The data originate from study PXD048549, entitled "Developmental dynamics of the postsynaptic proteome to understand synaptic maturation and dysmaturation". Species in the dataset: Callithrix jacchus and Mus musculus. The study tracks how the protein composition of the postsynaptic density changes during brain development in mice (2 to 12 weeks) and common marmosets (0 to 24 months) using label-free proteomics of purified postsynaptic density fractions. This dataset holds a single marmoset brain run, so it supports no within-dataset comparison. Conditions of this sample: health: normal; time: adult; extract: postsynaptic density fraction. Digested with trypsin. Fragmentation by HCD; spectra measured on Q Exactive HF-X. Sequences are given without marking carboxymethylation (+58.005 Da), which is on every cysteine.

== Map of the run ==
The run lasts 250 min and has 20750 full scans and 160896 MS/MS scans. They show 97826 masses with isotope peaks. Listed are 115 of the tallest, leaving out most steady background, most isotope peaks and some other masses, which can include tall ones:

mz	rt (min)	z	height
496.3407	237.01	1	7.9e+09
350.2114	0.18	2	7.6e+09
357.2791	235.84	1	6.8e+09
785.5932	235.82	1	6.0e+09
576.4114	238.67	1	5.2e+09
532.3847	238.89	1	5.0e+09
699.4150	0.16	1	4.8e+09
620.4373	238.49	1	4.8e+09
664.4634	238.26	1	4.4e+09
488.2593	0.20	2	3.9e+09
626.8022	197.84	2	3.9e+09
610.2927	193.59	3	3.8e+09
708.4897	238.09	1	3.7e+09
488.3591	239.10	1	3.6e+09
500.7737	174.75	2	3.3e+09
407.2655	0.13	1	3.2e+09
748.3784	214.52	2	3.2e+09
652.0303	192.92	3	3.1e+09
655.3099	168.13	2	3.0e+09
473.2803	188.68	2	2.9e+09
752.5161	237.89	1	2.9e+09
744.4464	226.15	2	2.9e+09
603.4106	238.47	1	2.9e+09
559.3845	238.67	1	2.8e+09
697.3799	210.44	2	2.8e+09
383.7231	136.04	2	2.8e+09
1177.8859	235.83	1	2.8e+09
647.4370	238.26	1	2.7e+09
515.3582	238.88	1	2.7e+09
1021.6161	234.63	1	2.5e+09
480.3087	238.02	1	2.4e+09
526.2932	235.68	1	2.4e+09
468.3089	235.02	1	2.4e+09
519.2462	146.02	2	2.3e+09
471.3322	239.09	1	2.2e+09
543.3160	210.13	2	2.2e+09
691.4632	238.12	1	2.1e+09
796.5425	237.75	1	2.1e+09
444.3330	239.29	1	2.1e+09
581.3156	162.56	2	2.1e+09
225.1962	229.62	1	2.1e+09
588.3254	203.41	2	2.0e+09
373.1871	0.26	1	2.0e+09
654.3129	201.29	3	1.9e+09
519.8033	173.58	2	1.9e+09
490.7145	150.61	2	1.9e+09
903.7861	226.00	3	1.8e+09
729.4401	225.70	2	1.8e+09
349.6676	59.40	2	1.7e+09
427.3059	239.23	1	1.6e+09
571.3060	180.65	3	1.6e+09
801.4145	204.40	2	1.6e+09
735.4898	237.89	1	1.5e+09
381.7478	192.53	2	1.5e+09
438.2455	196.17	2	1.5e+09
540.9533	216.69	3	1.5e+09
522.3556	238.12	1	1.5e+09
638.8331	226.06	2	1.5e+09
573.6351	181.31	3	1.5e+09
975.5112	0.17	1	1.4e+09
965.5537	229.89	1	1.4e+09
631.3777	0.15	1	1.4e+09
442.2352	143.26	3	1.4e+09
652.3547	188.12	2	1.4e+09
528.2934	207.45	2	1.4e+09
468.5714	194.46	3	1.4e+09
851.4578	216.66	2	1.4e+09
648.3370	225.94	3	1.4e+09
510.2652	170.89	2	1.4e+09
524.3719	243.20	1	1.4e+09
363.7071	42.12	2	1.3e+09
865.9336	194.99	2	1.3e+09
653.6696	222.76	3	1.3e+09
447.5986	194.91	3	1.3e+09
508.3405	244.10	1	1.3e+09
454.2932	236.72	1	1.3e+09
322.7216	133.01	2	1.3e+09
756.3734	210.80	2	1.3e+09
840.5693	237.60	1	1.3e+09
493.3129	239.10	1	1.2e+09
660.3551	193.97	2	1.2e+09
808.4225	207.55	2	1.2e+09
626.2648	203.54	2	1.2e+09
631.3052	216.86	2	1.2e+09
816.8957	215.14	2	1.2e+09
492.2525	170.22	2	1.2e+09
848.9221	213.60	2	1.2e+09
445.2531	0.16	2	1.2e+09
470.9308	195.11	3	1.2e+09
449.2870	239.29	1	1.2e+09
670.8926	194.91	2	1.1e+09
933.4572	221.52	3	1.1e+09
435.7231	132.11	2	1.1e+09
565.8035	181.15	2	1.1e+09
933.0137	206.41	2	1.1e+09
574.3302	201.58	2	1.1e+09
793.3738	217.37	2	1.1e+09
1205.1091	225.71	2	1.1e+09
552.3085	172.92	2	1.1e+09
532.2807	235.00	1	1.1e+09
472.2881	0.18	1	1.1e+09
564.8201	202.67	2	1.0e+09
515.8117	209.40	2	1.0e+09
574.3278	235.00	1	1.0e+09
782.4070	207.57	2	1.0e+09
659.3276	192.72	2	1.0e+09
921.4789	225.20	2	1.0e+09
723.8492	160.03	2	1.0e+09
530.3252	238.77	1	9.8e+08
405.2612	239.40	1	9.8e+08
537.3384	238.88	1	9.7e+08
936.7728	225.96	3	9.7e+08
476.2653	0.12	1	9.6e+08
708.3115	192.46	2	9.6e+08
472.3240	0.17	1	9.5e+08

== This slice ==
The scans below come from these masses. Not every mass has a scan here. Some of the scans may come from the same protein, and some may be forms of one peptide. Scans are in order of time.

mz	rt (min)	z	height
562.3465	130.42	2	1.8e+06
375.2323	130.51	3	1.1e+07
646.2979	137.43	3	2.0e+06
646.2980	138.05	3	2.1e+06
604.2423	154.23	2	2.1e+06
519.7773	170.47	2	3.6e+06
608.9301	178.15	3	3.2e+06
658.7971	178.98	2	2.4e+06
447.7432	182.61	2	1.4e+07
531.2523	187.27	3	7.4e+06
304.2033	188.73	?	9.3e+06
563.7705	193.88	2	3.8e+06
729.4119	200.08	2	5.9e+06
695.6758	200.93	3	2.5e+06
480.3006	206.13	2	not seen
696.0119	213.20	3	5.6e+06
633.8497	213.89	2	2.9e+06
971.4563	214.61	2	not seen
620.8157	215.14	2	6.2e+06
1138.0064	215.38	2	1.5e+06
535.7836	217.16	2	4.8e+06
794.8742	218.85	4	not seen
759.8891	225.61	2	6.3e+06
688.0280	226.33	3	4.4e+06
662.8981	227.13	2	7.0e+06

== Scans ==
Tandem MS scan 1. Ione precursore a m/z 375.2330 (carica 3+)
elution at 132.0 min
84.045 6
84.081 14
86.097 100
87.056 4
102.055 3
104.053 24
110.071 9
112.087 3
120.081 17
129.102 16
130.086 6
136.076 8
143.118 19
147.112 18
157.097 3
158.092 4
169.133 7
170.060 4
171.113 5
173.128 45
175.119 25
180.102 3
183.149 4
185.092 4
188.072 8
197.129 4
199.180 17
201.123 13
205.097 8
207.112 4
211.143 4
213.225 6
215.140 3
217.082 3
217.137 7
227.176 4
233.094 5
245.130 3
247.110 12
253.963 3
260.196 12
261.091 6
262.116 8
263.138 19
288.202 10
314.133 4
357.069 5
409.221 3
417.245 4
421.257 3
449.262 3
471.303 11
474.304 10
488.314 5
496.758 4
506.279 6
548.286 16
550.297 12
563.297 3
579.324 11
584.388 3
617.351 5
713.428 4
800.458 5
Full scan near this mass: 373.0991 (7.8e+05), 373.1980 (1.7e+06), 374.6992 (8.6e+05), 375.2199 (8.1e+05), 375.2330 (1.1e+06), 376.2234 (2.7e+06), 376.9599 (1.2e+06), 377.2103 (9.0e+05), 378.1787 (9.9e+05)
Fragment ions: y1 +R (175.119), y4 +PAK (471.303), y5 +L (584.388), y6 +E (713.428), y7 +S (800.458), y8++ +P (449.262), b2 +LL (227.176), y1-NH3 (158.092), a2 (199.180), int(PSE) (314.133), immonium E-H2O (84.045), immonium K-NH3 (84.081), immonium L/I (86.097), immonium E (102.055), immonium R-NH3 (112.087)
Proposed peptide: LLPSELPAKR
Probability: 0.90
Protein: DNA-dependent protein kinase catalytic subunit (PRKDC, U3DPR5)

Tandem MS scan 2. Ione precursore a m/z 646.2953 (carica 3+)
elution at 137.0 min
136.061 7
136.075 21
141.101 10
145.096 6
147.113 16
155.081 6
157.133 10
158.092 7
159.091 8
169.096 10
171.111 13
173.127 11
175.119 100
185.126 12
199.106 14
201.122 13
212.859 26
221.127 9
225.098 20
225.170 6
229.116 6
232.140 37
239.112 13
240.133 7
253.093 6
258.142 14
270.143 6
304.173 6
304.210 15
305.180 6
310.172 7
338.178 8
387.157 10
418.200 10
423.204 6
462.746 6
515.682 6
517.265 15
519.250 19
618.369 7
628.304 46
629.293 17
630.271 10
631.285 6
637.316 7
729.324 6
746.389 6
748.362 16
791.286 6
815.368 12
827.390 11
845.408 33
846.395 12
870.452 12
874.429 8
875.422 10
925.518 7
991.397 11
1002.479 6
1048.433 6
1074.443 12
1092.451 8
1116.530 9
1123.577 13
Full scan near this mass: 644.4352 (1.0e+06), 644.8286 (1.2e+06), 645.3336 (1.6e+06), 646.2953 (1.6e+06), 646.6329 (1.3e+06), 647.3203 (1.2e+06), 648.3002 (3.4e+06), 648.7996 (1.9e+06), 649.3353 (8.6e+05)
Fragment ions: y1 +R (175.119), y2 +G (232.140), y4 +AD (418.200), y5 +T (519.250), y7 +TQ (748.362), y8 +P (845.408), y8++ (423.204), b6 (729.324), y1-NH3 (158.092), y6-H2O (629.293), y8-H2O (827.390), b2-H2O (155.081), b9-H2O (1074.443), a2 (145.096), immonium Y (136.075)
Proposed peptide: ATQQHYDFTPTQTADGR
Probability: 0.90
Protein: DNA-dependent protein kinase catalytic subunit (PRKDC, U3DPR5)

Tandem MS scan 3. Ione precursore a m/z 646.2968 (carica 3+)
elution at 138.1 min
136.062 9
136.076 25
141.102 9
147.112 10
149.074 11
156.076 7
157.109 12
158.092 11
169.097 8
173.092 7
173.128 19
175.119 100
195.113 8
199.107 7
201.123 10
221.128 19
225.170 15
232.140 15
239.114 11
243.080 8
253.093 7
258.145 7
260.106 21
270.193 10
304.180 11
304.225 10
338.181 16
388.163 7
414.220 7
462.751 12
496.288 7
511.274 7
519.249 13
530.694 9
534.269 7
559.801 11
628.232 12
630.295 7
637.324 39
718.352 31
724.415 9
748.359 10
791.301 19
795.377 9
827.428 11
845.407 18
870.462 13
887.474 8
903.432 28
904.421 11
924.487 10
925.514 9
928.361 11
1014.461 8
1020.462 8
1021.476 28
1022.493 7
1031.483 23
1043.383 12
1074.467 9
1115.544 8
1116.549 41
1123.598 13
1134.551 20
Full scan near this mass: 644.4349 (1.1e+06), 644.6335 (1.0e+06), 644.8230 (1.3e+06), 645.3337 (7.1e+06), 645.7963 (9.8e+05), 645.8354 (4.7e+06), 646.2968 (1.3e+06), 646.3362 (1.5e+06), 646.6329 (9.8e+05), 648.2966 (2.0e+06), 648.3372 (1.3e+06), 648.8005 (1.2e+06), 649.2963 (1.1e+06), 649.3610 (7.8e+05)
Same precursor as scan 2. Recurring here: that scan's y1, y2, y5, y7 and y8.
Fragment ions: y1 +R (175.119), y2 +G (232.140), y5 +TAD (519.249), y7 +TQ (748.359), y8 +P (845.407), b2 +AT (173.092), y1-H2O (157.109), y1-NH3 (158.092), b9-H2O (1074.467), immonium Y (136.076)
Proposed peptide: ATQQHYDFTPTQTADGR
Probability: 0.90
Protein: DNA-dependent protein kinase catalytic subunit (PRKDC, U3DPR5)

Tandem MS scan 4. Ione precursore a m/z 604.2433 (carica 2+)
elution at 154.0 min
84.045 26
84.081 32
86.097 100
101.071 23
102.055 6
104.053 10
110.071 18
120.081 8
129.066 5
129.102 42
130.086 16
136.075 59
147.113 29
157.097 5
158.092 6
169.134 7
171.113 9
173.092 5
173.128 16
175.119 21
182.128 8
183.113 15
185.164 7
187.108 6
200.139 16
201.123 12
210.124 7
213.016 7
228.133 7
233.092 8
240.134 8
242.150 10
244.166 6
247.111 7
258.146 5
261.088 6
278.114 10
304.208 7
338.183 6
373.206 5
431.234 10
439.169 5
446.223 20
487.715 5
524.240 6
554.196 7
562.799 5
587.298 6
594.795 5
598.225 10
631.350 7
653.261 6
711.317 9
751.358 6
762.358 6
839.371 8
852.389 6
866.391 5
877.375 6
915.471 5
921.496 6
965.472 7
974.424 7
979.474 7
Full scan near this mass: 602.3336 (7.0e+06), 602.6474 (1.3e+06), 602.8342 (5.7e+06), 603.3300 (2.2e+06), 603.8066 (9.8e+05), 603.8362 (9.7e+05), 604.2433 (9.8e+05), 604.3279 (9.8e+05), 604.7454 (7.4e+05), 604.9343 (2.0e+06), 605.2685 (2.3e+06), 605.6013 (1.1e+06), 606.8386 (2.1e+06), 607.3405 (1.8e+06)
Fragment ions: y1 +K (147.113), y3 +CM (439.169), y4 +D (554.196), y5 +V (653.261), b2 +YN (278.114), y1-H2O (129.102), y1-NH3 (130.086), b2-NH3 (261.088), immonium K-NH3 (84.081), immonium M (104.053), immonium Y (136.075)
Proposed peptide: YNNYVDCMK
Probability: 0.99
Protein: DNA-dependent protein kinase catalytic subunit (PRKDC, U3DPR5)

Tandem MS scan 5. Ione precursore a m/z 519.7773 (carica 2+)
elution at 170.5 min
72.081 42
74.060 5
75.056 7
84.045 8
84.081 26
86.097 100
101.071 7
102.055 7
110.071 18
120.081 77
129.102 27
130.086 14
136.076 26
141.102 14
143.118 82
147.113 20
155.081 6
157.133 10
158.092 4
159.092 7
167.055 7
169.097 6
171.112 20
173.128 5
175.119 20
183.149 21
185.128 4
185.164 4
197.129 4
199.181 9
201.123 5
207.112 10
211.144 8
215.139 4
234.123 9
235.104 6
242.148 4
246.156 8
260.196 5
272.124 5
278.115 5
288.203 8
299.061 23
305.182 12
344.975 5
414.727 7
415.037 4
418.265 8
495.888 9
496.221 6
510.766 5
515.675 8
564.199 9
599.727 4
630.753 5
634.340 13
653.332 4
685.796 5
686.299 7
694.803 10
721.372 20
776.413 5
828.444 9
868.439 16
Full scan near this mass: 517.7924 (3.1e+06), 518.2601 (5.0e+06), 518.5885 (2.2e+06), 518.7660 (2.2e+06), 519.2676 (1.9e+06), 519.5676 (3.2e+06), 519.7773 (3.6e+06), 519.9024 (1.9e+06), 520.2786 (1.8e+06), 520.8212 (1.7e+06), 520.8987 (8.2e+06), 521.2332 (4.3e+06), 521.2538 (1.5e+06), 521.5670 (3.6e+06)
Fragment ions: y1 +K (147.113), y3 +GT (305.182), y4 +I (418.265), y6 +SE (634.340), y7 +S (721.372), y8 +F (868.439), b2 +GI (171.112), y1-H2O (129.102), y1-NH3 (130.086), a2 (143.118), precursor-H2O++ (510.766), immonium T (74.060), immonium E-H2O (84.045), immonium K-NH3 (84.081), immonium L/I (86.097), immonium E (102.055), immonium F (120.081)
Proposed peptide: GIFSSEIGTK
Probability: 0.99
Protein: DNA-dependent protein kinase catalytic subunit (PRKDC, U3DPR5)

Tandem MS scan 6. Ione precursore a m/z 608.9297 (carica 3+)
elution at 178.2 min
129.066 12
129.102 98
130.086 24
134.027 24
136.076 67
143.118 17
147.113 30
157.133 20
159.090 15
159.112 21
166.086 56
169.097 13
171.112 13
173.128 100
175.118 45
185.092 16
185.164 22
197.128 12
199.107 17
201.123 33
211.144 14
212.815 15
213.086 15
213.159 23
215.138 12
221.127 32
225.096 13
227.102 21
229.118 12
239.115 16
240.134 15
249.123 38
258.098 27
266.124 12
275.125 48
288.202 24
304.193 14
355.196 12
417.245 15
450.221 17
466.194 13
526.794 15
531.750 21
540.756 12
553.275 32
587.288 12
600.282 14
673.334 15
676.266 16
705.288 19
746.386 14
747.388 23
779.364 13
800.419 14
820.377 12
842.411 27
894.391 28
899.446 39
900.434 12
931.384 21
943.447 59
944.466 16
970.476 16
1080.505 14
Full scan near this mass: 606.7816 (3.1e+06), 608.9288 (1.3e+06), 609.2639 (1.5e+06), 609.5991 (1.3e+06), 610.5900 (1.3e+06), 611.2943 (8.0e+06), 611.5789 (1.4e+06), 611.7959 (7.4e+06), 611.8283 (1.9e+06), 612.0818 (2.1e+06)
Fragment ions: y1 +F (166.086), y5 (705.288), y7 +PE (931.384), y7++ (466.194), b2 +SL (201.123), b5 +QHS (553.275), b7 +PE (779.364), b8 +D (894.391), a2 (173.128), int(PEK) (355.196), immonium Y (136.076)
Proposed peptide: SLQHSPEDPEKYSCF
Probability: 0.80
Next best: something else (prob. 0.20)
Protein: DNA-dependent protein kinase catalytic subunit (PRKDC, U3DPR5), if the peptide is right

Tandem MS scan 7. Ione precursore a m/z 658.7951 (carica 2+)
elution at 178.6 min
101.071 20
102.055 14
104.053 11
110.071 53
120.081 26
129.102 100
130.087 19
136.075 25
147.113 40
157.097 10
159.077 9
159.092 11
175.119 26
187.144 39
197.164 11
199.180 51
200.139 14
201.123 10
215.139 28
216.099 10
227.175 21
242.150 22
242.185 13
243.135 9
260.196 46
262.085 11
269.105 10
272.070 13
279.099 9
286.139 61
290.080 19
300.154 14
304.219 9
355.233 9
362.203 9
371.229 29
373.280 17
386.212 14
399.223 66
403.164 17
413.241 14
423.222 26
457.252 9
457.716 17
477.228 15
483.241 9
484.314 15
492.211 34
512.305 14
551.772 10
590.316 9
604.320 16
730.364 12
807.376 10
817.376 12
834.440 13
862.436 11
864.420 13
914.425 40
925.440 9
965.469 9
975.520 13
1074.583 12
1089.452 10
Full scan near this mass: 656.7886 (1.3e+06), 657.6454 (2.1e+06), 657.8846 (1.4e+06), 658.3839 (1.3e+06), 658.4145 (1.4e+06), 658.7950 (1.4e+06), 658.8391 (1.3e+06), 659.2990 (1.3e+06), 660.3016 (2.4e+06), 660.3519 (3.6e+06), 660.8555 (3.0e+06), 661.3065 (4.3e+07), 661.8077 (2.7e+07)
Fragment ions: y1 +K (147.113), y4 +PSC (492.211), y7 +PLD (817.376), y8 +P (914.425), y8++ (457.716), b2 +QC (290.080), b3 +L (403.164), y1-H2O (129.102), y1-NH3 (130.087), b2-H2O (272.070), b7-H2O (807.376), a1 (101.071), a2 (262.085)
Proposed peptide: QCLPPLDPSCK
Probability: 0.99
Protein: DNA-dependent protein kinase catalytic subunit (PRKDC, U3DPR5)

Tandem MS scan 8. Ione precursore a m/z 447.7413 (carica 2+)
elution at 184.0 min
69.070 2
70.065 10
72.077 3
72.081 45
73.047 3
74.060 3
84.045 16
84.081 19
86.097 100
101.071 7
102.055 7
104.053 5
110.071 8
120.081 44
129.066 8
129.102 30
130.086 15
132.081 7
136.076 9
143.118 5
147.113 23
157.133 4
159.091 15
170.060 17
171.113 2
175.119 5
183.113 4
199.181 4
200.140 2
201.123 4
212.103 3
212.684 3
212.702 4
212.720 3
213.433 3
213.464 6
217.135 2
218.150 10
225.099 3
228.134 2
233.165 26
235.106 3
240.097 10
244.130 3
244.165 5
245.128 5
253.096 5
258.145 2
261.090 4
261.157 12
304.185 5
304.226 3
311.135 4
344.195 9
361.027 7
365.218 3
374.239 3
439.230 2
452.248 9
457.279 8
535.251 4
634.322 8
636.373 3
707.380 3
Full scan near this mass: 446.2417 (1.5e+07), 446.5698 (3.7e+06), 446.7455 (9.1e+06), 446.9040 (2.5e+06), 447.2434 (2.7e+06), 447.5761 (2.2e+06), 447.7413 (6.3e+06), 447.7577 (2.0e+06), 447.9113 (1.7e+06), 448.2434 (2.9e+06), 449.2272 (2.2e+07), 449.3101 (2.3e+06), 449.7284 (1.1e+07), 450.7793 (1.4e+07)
Fragment ions: y1 +K (147.113), y3 +LN (374.239), y4 +C (535.251), b2 +FI (261.157), b5 +VCL (634.322), y1-H2O (129.102), y1-NH3 (130.086), y2-NH3 (244.130), a2 (233.165), precursor-NH3++ (439.230), int(LN-CO) (200.140), int(LN) (228.134), int(VC) (261.090), immonium V (72.081), immonium K-NH3 (84.081), immonium L/I (86.097), immonium F (120.081)
Proposed peptide: FIVCLNK
Probability: 0.95
Protein: DNA-dependent protein kinase catalytic subunit (PRKDC, U3DPR5)

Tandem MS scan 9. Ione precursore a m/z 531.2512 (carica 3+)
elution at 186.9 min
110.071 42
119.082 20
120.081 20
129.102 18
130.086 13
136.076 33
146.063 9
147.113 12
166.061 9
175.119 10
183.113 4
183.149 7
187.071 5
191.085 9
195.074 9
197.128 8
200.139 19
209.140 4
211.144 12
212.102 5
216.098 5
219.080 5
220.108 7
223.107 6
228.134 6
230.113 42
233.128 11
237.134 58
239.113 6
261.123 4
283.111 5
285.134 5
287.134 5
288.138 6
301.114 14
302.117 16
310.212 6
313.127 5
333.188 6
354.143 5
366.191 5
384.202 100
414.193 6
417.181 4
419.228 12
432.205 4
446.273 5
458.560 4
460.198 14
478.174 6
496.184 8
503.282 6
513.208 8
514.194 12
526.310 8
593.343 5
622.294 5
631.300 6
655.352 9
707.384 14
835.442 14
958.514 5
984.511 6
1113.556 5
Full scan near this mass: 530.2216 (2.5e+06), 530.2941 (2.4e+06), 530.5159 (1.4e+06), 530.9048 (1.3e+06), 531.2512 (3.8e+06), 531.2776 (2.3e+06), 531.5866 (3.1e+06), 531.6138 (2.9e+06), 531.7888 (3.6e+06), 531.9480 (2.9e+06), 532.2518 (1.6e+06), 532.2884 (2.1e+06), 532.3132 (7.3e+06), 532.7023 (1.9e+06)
Fragment ions: y1 +R (175.119), y4 +THL (526.310), y5 +E (655.352), y8 +DTL (984.511), y9 +E (1113.556), y11+++ +PY (458.560), b2 +MS (219.080), a2 (191.085), a3 (288.138), immonium H (110.071), immonium Y (136.076)
Proposed peptide: MSPYEDTLETHLR
Probability: 0.99
Protein: DNA-dependent protein kinase catalytic subunit (PRKDC, U3DPR5)
Probable co-eluting peptide: NLQNFITGR (2+), giving b2 (228.134), y3 (333.188), y4 (446.273), y5 (593.343), y6 (707.384), y7 (835.442)

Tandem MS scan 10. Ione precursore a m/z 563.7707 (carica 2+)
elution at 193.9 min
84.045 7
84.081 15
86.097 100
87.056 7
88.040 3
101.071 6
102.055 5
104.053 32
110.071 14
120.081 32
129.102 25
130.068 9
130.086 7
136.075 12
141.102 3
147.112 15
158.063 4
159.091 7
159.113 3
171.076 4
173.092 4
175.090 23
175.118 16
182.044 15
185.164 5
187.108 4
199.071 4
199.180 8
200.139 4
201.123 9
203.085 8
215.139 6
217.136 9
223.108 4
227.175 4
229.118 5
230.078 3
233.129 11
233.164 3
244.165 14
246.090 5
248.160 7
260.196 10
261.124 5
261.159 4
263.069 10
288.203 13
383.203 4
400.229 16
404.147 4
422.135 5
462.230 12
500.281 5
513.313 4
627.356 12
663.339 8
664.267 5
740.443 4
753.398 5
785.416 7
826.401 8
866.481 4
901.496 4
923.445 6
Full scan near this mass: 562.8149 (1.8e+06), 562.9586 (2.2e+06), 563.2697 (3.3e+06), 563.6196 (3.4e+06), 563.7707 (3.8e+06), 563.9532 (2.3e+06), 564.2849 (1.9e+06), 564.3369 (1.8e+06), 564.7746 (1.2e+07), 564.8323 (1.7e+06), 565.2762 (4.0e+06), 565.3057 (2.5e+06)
Fragment ions: y1 +K (147.112), y2 +I (260.196), y5 +CLE (663.339), y6 +Y (826.401), y7 +P (923.445), y7++ (462.230), b2 +MA (203.085), y1-H2O (129.102), y1-NH3 (130.086), a2 (175.090), int(CLE) (404.147), int(PYC) (422.135), int(PYCLE) (664.267), immonium E-H2O (84.045), immonium K-NH3 (84.081), immonium L/I (86.097), immonium E (102.055), immonium M (104.053), immonium Y (136.075)
Proposed peptide: MAPYCLEIK as its M+1 isotope
Probability: 0.80
Next best: something else (prob. 0.20)
Protein: DNA-dependent protein kinase catalytic subunit (PRKDC, U3DPR5), if the peptide is right

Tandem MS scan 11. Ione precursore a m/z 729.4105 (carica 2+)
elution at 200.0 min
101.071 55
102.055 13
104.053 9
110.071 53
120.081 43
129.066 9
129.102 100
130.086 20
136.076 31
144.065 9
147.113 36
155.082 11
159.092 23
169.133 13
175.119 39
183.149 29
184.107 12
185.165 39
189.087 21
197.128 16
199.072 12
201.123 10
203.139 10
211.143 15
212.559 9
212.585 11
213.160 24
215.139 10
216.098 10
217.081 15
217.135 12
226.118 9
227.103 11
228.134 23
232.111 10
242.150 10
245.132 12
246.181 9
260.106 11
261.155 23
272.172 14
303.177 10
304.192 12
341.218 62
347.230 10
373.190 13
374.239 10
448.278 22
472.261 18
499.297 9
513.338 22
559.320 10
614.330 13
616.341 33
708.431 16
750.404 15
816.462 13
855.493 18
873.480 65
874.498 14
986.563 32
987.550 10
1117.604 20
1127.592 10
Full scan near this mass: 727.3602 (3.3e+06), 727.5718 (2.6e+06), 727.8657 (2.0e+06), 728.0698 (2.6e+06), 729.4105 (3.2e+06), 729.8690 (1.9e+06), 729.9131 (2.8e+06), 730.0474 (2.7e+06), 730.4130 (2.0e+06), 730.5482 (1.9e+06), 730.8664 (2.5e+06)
Fragment ions: y1 +K (147.113), y2 +N (261.155), y3 +I (374.239), y5 +GQ (559.320), y6 +G (616.341), y8 +SL (816.462), y9 +G (873.480), y10 +L (986.563), y11 +M (1117.604), b2 +IV (213.160), b3 +Q (341.218), b4 +M (472.261), y1-H2O (129.102), y1-NH3 (130.086), y12-H2O++ (614.330), a2 (185.165), int(LGG) (228.134), int(QML) (373.190), immonium Q (101.071), immonium M (104.053)
Proposed peptide: IVQMLGSLGGQINK
Probability: 0.99
Protein: DNA-dependent protein kinase catalytic subunit (PRKDC, U3DPR5)

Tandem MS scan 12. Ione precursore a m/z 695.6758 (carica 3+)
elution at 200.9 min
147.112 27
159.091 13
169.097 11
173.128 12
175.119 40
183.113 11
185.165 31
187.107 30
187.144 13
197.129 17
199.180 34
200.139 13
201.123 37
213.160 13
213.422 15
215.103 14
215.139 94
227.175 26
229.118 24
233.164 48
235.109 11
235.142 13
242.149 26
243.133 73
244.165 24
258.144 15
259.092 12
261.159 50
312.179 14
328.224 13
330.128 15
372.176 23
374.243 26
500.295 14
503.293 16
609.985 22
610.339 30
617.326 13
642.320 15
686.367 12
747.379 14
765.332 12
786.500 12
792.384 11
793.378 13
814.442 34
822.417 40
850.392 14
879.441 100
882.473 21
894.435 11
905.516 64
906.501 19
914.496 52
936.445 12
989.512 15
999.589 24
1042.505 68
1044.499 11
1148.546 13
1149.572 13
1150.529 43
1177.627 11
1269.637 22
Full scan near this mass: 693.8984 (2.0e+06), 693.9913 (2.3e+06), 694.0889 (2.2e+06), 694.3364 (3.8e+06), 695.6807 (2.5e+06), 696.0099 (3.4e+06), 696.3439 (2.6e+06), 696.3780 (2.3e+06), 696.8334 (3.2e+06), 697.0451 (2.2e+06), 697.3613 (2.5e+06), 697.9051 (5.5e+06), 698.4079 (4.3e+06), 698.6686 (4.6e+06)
Fragment ions: y1 +R (175.119), y2 +H (312.179), y5 +AQV (610.339), y7 +PD (822.417), y8 +G (879.441), y9 +Y (1042.505), y11 +NL (1269.637), b2 +IE (243.133), b3 +E (372.176), a2 (215.139)
Proposed peptide: IEELCAVNLYGPDAQVHR
Probability: 0.99
Protein: DNA-dependent protein kinase catalytic subunit (PRKDC, U3DPR5)

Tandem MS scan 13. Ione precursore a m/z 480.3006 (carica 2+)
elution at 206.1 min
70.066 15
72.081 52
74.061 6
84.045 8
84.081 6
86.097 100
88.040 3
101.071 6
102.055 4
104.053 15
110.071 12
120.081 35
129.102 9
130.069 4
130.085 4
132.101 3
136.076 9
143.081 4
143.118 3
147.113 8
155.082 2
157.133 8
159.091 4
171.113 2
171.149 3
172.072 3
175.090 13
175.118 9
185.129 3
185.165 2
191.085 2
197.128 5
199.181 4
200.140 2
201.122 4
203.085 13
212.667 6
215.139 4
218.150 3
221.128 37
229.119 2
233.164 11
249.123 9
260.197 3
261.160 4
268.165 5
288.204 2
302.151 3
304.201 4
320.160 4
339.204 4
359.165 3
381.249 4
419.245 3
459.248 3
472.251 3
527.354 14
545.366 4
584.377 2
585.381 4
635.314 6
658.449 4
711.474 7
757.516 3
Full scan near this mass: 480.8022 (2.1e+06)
Fragment ions: y1 +K (147.113), y2 +A (218.150), y5 +TLL (545.366), y6 +L (658.449), y7 +V (757.516), b2 +MA (203.085), b3 +V (302.151), y1-H2O (129.102), y1-NH3 (130.085), y2-H2O (200.140), y2-NH3 (201.122), y5-H2O (527.354), a2 (175.090), int(AV-CO) (143.118), int(LA-CO) (157.133), int(AV) (171.113), int(LA) (185.129), int(LT-H2O) (197.128), int(LT) (215.139), immonium V (72.081), immonium T (74.061), immonium K-NH3 (84.081), immonium L/I (86.097), immonium M (104.053)
Proposed peptide: MAVLTLLAK
Probability: 0.98
Protein: DNA-dependent protein kinase catalytic subunit (PRKDC, U3DPR5)

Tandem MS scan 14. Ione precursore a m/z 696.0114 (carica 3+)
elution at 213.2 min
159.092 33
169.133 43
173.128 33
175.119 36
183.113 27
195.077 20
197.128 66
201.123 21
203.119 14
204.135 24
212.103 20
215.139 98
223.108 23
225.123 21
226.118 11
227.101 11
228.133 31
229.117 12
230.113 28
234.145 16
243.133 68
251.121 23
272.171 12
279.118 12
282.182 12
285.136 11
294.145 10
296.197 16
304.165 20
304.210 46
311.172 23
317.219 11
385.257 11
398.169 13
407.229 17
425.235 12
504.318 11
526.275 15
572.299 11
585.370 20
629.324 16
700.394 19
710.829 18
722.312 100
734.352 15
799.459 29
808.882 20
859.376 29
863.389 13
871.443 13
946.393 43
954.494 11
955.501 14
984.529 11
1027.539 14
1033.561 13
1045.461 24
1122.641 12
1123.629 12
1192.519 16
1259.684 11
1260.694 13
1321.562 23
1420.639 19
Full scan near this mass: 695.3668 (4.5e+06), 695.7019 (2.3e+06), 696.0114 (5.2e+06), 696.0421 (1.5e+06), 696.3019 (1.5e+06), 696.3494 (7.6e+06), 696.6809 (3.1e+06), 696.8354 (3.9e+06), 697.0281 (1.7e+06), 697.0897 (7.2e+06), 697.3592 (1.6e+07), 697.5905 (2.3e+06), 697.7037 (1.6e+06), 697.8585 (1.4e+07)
Fragment ions: y1 +R (175.119), y6 (722.312), y7 +H (859.376), y8 +S (946.393), y9 +V (1045.461), y10 +F (1192.519), y11 +E (1321.562), y12 +V (1420.639), y12++ (710.829), y14++ +PV (808.882), b2 +EL (243.133), b2-H2O (225.123), b10-H2O (1122.641), a2 (215.139), int(PVVE) (425.235), int(PVVEF) (572.299)
Proposed peptide: ELLNPVVEFVSHPSTTCR
Probability: 0.99
Protein: DNA-dependent protein kinase catalytic subunit (PRKDC, U3DPR5)

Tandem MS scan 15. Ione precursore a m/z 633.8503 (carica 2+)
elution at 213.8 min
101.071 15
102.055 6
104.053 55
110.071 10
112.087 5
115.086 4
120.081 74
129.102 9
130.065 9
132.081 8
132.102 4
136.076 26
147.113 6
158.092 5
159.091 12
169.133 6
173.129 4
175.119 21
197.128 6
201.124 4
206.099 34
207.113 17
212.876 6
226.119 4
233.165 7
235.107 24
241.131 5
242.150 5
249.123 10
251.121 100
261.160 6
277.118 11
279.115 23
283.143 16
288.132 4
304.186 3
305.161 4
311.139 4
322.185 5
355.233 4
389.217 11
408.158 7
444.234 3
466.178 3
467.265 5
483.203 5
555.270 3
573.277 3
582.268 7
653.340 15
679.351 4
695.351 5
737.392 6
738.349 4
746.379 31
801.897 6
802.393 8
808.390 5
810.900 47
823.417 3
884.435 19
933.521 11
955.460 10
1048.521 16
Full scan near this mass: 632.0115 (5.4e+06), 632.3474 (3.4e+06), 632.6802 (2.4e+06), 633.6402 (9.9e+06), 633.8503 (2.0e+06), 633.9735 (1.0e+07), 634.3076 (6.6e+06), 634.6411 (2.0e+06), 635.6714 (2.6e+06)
Fragment ions: y1 +K (147.113), y8 (933.521), y8++ (467.265), b2 +AY (235.107), y1-H2O (129.102), a2 (207.113), immonium Q (101.071), immonium M (104.053), immonium F (120.081), immonium Y (136.076)
Proposed peptide: AYVPVLQMAFK
Probability: 0.90
Protein: DNA-dependent protein kinase catalytic subunit (PRKDC, U3DPR5)

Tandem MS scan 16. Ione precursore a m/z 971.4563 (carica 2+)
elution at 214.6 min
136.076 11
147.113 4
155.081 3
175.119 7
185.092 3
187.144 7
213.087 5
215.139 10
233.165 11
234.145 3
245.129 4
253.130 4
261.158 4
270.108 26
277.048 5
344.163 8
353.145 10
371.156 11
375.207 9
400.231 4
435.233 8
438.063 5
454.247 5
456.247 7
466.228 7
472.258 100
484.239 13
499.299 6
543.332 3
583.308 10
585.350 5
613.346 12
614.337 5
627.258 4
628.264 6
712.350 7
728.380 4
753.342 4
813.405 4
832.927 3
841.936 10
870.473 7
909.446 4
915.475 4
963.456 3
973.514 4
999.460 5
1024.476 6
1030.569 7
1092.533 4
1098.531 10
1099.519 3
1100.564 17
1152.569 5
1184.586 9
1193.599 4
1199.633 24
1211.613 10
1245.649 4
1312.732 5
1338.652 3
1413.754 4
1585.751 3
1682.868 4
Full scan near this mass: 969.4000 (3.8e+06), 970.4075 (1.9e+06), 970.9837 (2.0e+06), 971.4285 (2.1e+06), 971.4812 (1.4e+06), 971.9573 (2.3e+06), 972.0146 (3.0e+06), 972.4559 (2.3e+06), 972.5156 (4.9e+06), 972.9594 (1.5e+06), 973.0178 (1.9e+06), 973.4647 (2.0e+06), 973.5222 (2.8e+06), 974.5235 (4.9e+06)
Fragment ions: y1 +R (175.119), y3 +PY (435.233), y7 (909.446), y8 +D (1024.476), y9 +K (1152.569), y10 +W (1338.652), b2 +TL (215.139), a2 (187.144), immonium Y (136.076)
Proposed peptide: TLVECWKDCLSIPYR
Probability: 0.90
Protein: DNA-dependent protein kinase catalytic subunit (PRKDC, U3DPR5)

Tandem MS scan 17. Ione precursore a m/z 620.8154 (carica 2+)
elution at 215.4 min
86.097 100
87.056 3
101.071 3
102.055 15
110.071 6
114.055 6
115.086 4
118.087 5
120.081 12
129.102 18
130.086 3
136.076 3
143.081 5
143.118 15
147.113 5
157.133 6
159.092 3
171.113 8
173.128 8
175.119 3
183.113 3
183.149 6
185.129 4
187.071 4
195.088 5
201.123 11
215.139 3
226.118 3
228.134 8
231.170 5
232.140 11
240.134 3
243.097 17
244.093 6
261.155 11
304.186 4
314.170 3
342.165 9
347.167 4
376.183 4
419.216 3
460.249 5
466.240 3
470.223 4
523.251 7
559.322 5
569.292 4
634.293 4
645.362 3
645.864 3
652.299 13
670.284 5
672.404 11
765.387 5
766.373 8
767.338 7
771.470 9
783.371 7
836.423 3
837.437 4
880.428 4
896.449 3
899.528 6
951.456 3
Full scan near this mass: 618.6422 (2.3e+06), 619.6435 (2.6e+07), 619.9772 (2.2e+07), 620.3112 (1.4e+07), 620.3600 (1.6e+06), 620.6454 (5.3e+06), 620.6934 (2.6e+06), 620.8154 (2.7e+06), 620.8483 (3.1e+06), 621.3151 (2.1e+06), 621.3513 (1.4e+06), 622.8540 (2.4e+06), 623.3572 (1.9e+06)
Fragment ions: y1 +K (147.113), y5 (670.284), y6 +L (783.371), y7 +L (896.449), b2 +GL (171.113), y1-H2O (129.102), y1-NH3 (130.086), b3-H2O (240.134), a2 (143.118), immonium L/I (86.097), immonium N (87.056), immonium F (120.081)
Proposed peptide: GLSSLLCNFTK
Probability: 0.99
Protein: DNA-dependent protein kinase catalytic subunit (PRKDC, U3DPR5)
Probable co-eluting peptide: GHTGIGELAAALNEFDNK (3+), giving b2 (195.088), y2 (261.155), y3 (376.183), b5 (466.240), y4 (523.251), b8 (765.387), b9 (836.423)

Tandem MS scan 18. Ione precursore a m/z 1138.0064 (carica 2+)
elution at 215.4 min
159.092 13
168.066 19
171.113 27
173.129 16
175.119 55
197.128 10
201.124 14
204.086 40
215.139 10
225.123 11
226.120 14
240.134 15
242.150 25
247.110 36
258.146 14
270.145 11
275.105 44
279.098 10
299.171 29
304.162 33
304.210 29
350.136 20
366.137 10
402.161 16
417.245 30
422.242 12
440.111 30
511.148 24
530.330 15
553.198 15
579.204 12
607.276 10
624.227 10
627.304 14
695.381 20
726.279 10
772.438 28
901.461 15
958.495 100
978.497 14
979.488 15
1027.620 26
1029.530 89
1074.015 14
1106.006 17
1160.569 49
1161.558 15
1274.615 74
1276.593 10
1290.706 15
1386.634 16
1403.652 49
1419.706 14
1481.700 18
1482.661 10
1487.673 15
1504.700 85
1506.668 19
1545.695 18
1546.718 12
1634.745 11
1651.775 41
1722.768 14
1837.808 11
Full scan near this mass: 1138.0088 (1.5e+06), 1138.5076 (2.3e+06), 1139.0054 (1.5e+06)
Fragment ions: y1 +R (175.119), y2 +E (304.162), y3 +L (417.245), y4 +L (530.330), y6 +NQ (772.438), y7 +E (901.461), y8 +G (958.495), y9 +A (1029.530), y10 +M (1160.569), y11 +N (1274.615), y12 +E (1403.652), y13 +T (1504.700), y14 +F (1651.775), b2 +LC (275.105), b4 +YD (553.198), b5 +A (624.227), y12-NH3 (1386.634), y13-NH3 (1487.673), y14-NH3 (1634.745), a2 (247.110), int(QL) (242.150), int(YD) (279.098), int(YDA) (350.136), int(CYD) (440.111), int(CYDA) (511.148)
Proposed peptide: LCYDAFTENMAGENQLLER
Probability: 0.99
Protein: DNA-dependent protein kinase catalytic subunit (PRKDC, U3DPR5)

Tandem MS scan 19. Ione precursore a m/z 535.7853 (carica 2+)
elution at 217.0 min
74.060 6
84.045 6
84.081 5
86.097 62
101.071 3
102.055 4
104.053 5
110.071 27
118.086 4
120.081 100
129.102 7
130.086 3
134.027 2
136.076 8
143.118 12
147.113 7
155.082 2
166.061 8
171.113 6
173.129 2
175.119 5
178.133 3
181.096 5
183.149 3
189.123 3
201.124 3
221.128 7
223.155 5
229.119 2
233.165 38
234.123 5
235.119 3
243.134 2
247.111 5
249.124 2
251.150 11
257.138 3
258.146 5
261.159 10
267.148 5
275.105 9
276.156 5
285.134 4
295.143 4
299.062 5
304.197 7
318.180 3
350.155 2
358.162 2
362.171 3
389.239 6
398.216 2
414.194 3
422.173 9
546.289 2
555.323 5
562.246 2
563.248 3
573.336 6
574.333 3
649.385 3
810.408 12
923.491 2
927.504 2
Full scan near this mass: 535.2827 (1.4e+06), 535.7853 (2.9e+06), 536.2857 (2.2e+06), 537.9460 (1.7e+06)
Fragment ions: y1 +K (147.113), y2 +E (276.156), y3 +L (389.239), y5 +IF (649.385), y6 +C (810.408), y7 +L (923.491), b2 +FL (261.159), b3 +C (422.173), y1-H2O (129.102), y1-NH3 (130.086), y2-H2O (258.146), a2 (233.165), int(LE) (243.134), int(LC-CO) (247.111), int(LC) (275.105), immonium E-H2O (84.045), immonium K-NH3 (84.081), immonium L/I (86.097), immonium E (102.055), immonium F (120.081)
Proposed peptide: FLCIFLEK
Probability: 0.99
Protein: DNA-dependent protein kinase catalytic subunit (PRKDC, U3DPR5)

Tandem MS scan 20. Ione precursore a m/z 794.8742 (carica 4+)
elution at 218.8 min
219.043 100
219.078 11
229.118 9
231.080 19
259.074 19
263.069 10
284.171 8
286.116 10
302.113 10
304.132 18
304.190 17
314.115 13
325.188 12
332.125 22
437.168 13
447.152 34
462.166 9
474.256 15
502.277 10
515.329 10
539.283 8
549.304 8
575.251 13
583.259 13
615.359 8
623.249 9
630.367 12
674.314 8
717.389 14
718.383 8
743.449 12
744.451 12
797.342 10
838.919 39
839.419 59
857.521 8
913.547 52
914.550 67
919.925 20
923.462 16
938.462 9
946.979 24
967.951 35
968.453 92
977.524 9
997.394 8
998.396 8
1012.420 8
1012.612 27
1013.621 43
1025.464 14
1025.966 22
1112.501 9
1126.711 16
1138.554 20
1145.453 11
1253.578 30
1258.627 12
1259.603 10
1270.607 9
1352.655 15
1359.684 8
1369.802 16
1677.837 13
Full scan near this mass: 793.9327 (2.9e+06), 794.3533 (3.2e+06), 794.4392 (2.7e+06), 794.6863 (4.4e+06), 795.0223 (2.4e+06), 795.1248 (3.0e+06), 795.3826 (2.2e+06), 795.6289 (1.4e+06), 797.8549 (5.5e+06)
Fragment ions: y2 +HK (284.171), y4 +FA (502.277), y5 +L (615.359), y12 (1258.627), y13 +T (1359.684), y18++ (946.979), b4 (437.168), b5 +W (623.249), y18-NH3++ (938.462), b3-H2O (304.132)
Proposed peptide: SSFDWLTGSSTDPLADHTGPSSDSLLFAHK
Probability: 0.90
Protein: DNA-dependent protein kinase catalytic subunit (PRKDC, U3DPR5)
Probable co-eluting peptide: CGIDPCPNLVDCFISRPTEK (3+), giving b2 (219.043), b3 (332.125), b4 (447.152), y4 (474.256), y6 (717.389), y9 (1138.554), y10 (1253.578), y11 (1352.655)

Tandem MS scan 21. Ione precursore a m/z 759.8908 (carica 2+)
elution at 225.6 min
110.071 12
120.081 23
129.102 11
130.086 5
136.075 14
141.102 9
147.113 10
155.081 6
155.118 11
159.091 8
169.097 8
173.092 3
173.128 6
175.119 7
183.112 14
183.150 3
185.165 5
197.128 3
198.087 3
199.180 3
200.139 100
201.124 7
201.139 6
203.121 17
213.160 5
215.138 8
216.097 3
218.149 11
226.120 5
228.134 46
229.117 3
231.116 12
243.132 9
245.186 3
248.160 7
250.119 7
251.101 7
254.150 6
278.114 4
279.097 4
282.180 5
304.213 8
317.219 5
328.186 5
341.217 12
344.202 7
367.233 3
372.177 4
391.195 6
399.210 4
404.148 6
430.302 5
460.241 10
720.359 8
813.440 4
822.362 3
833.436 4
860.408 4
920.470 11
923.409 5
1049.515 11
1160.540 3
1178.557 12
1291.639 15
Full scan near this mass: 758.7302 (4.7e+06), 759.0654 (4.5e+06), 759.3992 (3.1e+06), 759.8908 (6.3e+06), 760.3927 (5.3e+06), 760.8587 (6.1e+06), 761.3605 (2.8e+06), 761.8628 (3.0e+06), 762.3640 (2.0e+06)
Fragment ions: y1 +K (147.113), y2 +A (218.149), y3 +V (317.219), y4 +L (430.302), y6 +CE (720.359), y7 +L (833.436), y8 +S (920.470), y9 +E (1049.515), y10 +E (1178.557), y11 +L (1291.639), b2 +NI (228.134), b3 +L (341.217), y1-H2O (129.102), y1-NH3 (130.086), y2-NH3 (201.124), y10-H2O (1160.540), a2 (200.139), int(LV-CO) (185.165), int(LV) (213.160), int(LE-CO) (215.138), int(LE) (243.132), int(LEE) (372.177), int(LCE) (404.148)
Proposed peptide: NILEESLCELVAK
Probability: 0.99
Protein: DNA-dependent protein kinase catalytic subunit (PRKDC, U3DPR5)
Probable co-eluting peptide: MVLVDLPGVINTVTSGM(ox)APDTK (3+), giving b2 (231.116), y2 (248.160), b3 (344.202), y4 (460.241), y8 (822.362), y9 (923.409)

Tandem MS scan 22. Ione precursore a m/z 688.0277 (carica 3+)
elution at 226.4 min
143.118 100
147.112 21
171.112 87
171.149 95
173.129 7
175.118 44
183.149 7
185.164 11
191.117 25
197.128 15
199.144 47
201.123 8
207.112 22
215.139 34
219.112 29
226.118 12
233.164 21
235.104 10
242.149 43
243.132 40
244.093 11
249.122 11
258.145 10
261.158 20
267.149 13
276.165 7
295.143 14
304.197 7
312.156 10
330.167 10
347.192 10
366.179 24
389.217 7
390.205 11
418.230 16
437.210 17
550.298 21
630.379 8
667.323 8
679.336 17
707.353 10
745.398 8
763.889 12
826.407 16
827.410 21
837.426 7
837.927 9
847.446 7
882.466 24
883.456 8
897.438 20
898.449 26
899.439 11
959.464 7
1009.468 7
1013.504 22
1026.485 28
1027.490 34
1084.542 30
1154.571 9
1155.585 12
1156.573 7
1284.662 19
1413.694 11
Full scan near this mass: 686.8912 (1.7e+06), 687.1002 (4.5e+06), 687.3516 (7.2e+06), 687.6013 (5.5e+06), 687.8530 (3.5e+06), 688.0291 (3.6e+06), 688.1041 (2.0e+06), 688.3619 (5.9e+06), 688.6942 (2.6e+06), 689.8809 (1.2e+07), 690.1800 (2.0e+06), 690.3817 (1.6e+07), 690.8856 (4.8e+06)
Fragment ions: y1 +K (147.112), y3 +AE (347.192), y4 +A (418.230), y6 +IV (630.379), y7 +D (745.398), y8 +H (882.466), y9 +M (1013.504), y10 +A (1084.542), y12 +SI (1284.662), y13 +E (1413.694), y13++ (707.353), y14++ +L (763.889), y15++ +F (837.426), b2 +AV (171.112), b3 +A (242.149), b4 +F (389.217), y2-H2O (258.145), y3-NH3 (330.167), a2 (143.118), int(AFF) (366.179), y15++ iso1 (837.927)
Proposed peptide: AVAFFLESIAMHDIVAAEK
Probability: 0.99
Protein: DNA-dependent protein kinase catalytic subunit (PRKDC, U3DPR5)
Probable co-eluting peptide: VVIEFNKDQLEEFKEAFELFDR (4+), giving y1 (175.118), b2 (199.144), y3 (437.210), y4 (550.298), y5 (679.336), y6 (826.407), y7 (897.438), y8 (1026.485)

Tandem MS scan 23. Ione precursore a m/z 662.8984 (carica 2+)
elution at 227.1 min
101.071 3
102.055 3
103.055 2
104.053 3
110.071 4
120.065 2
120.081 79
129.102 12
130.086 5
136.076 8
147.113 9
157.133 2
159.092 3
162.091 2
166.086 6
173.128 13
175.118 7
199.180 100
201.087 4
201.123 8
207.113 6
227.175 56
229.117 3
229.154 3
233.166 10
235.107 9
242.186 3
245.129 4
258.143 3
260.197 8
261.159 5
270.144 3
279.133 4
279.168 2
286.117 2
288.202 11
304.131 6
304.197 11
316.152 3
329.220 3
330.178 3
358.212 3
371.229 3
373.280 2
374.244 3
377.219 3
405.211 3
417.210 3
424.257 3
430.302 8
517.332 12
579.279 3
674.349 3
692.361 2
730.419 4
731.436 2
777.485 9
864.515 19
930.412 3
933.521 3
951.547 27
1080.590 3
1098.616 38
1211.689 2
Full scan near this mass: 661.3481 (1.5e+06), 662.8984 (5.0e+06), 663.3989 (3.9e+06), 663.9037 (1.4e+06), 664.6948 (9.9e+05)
Fragment ions: y1 +K (147.113), y2 +L (260.197), y3 +I (373.280), y4 +G (430.302), y5 +S (517.332), y7 +LF (777.485), y8 +S (864.515), y9 +S (951.547), y10 +F (1098.616), y11 +L (1211.689), b2 +LL (227.175), b3 +F (374.244), y1-H2O (129.102), y1-NH3 (130.086), y2-H2O (242.186), a2 (199.180), int(SL-CO) (173.128), int(SL) (201.123), int(FS-CO) (207.113), int(LF-CO) (233.166), int(FS) (235.107), int(SGI) (258.143), int(LF) (261.159), int(SGIL) (371.229), int(LFSG) (405.211), immonium F (120.081)
Proposed peptide: LLFSSLFSGILK
Probability: 0.99
Protein: DNA-dependent protein kinase catalytic subunit (PRKDC, U3DPR5)

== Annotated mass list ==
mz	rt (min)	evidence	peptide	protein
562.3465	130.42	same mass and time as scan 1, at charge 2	LLPSELPAKR	PRKDC
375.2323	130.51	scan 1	LLPSELPAKR	PRKDC
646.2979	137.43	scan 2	ATQQHYDFTPTQTADGR	PRKDC
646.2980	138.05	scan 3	ATQQHYDFTPTQTADGR	PRKDC
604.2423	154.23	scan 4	YNNYVDCMK	PRKDC
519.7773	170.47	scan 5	GIFSSEIGTK	PRKDC
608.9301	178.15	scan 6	SLQHSPEDPEKYSCF (uncertain)	PRKDC, if the peptide is right
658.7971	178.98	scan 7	QCLPPLDPSCK	PRKDC
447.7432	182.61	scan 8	FIVCLNK	PRKDC
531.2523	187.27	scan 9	MSPYEDTLETHLR	PRKDC
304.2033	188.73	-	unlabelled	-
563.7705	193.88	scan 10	MAPYCLEIK as its M+1 isotope (uncertain)	PRKDC, if the peptide is right
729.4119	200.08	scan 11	IVQMLGSLGGQINK	PRKDC
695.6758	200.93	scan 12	IEELCAVNLYGPDAQVHR	PRKDC
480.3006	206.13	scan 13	MAVLTLLAK	PRKDC
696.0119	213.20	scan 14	ELLNPVVEFVSHPSTTCR	PRKDC
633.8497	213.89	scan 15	AYVPVLQMAFK	PRKDC
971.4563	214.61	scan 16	TLVECWKDCLSIPYR	PRKDC
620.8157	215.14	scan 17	GLSSLLCNFTK	PRKDC
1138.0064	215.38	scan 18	LCYDAFTENMAGENQLLER	PRKDC
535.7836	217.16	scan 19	FLCIFLEK	PRKDC
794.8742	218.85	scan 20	SSFDWLTGSSTDPLADHTGPSSDSLLFAHK	PRKDC
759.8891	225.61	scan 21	NILEESLCELVAK	PRKDC
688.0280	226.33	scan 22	AVAFFLESIAMHDIVAAEK	PRKDC
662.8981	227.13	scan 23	LLFSSLFSGILK	PRKDC

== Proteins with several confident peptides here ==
- Scans 1, 2, 3, 4, 5, 7, 8, 9, 11, 12, 13, 14, 15, 16, 17, 18, 19, 20, 21, 22 and 23: 20 peptides of DNA-dependent protein kinase catalytic subunit (PRKDC, U3DPR5). These scans cover residues 88-95, 226-236, 747-757, 855-868, 1293-1311, 1408-1420, 1428-1445, 1498-1508, 1643-1651, 1736-1744, 1918-1936, 2245-2259, 2340-2352, 2365-2371, 2458-2475, 2642-2688, 2812-2823, 2905-2914 and 2946-2955 of its 4134 residues. Scans 6 and 10 may belong here too.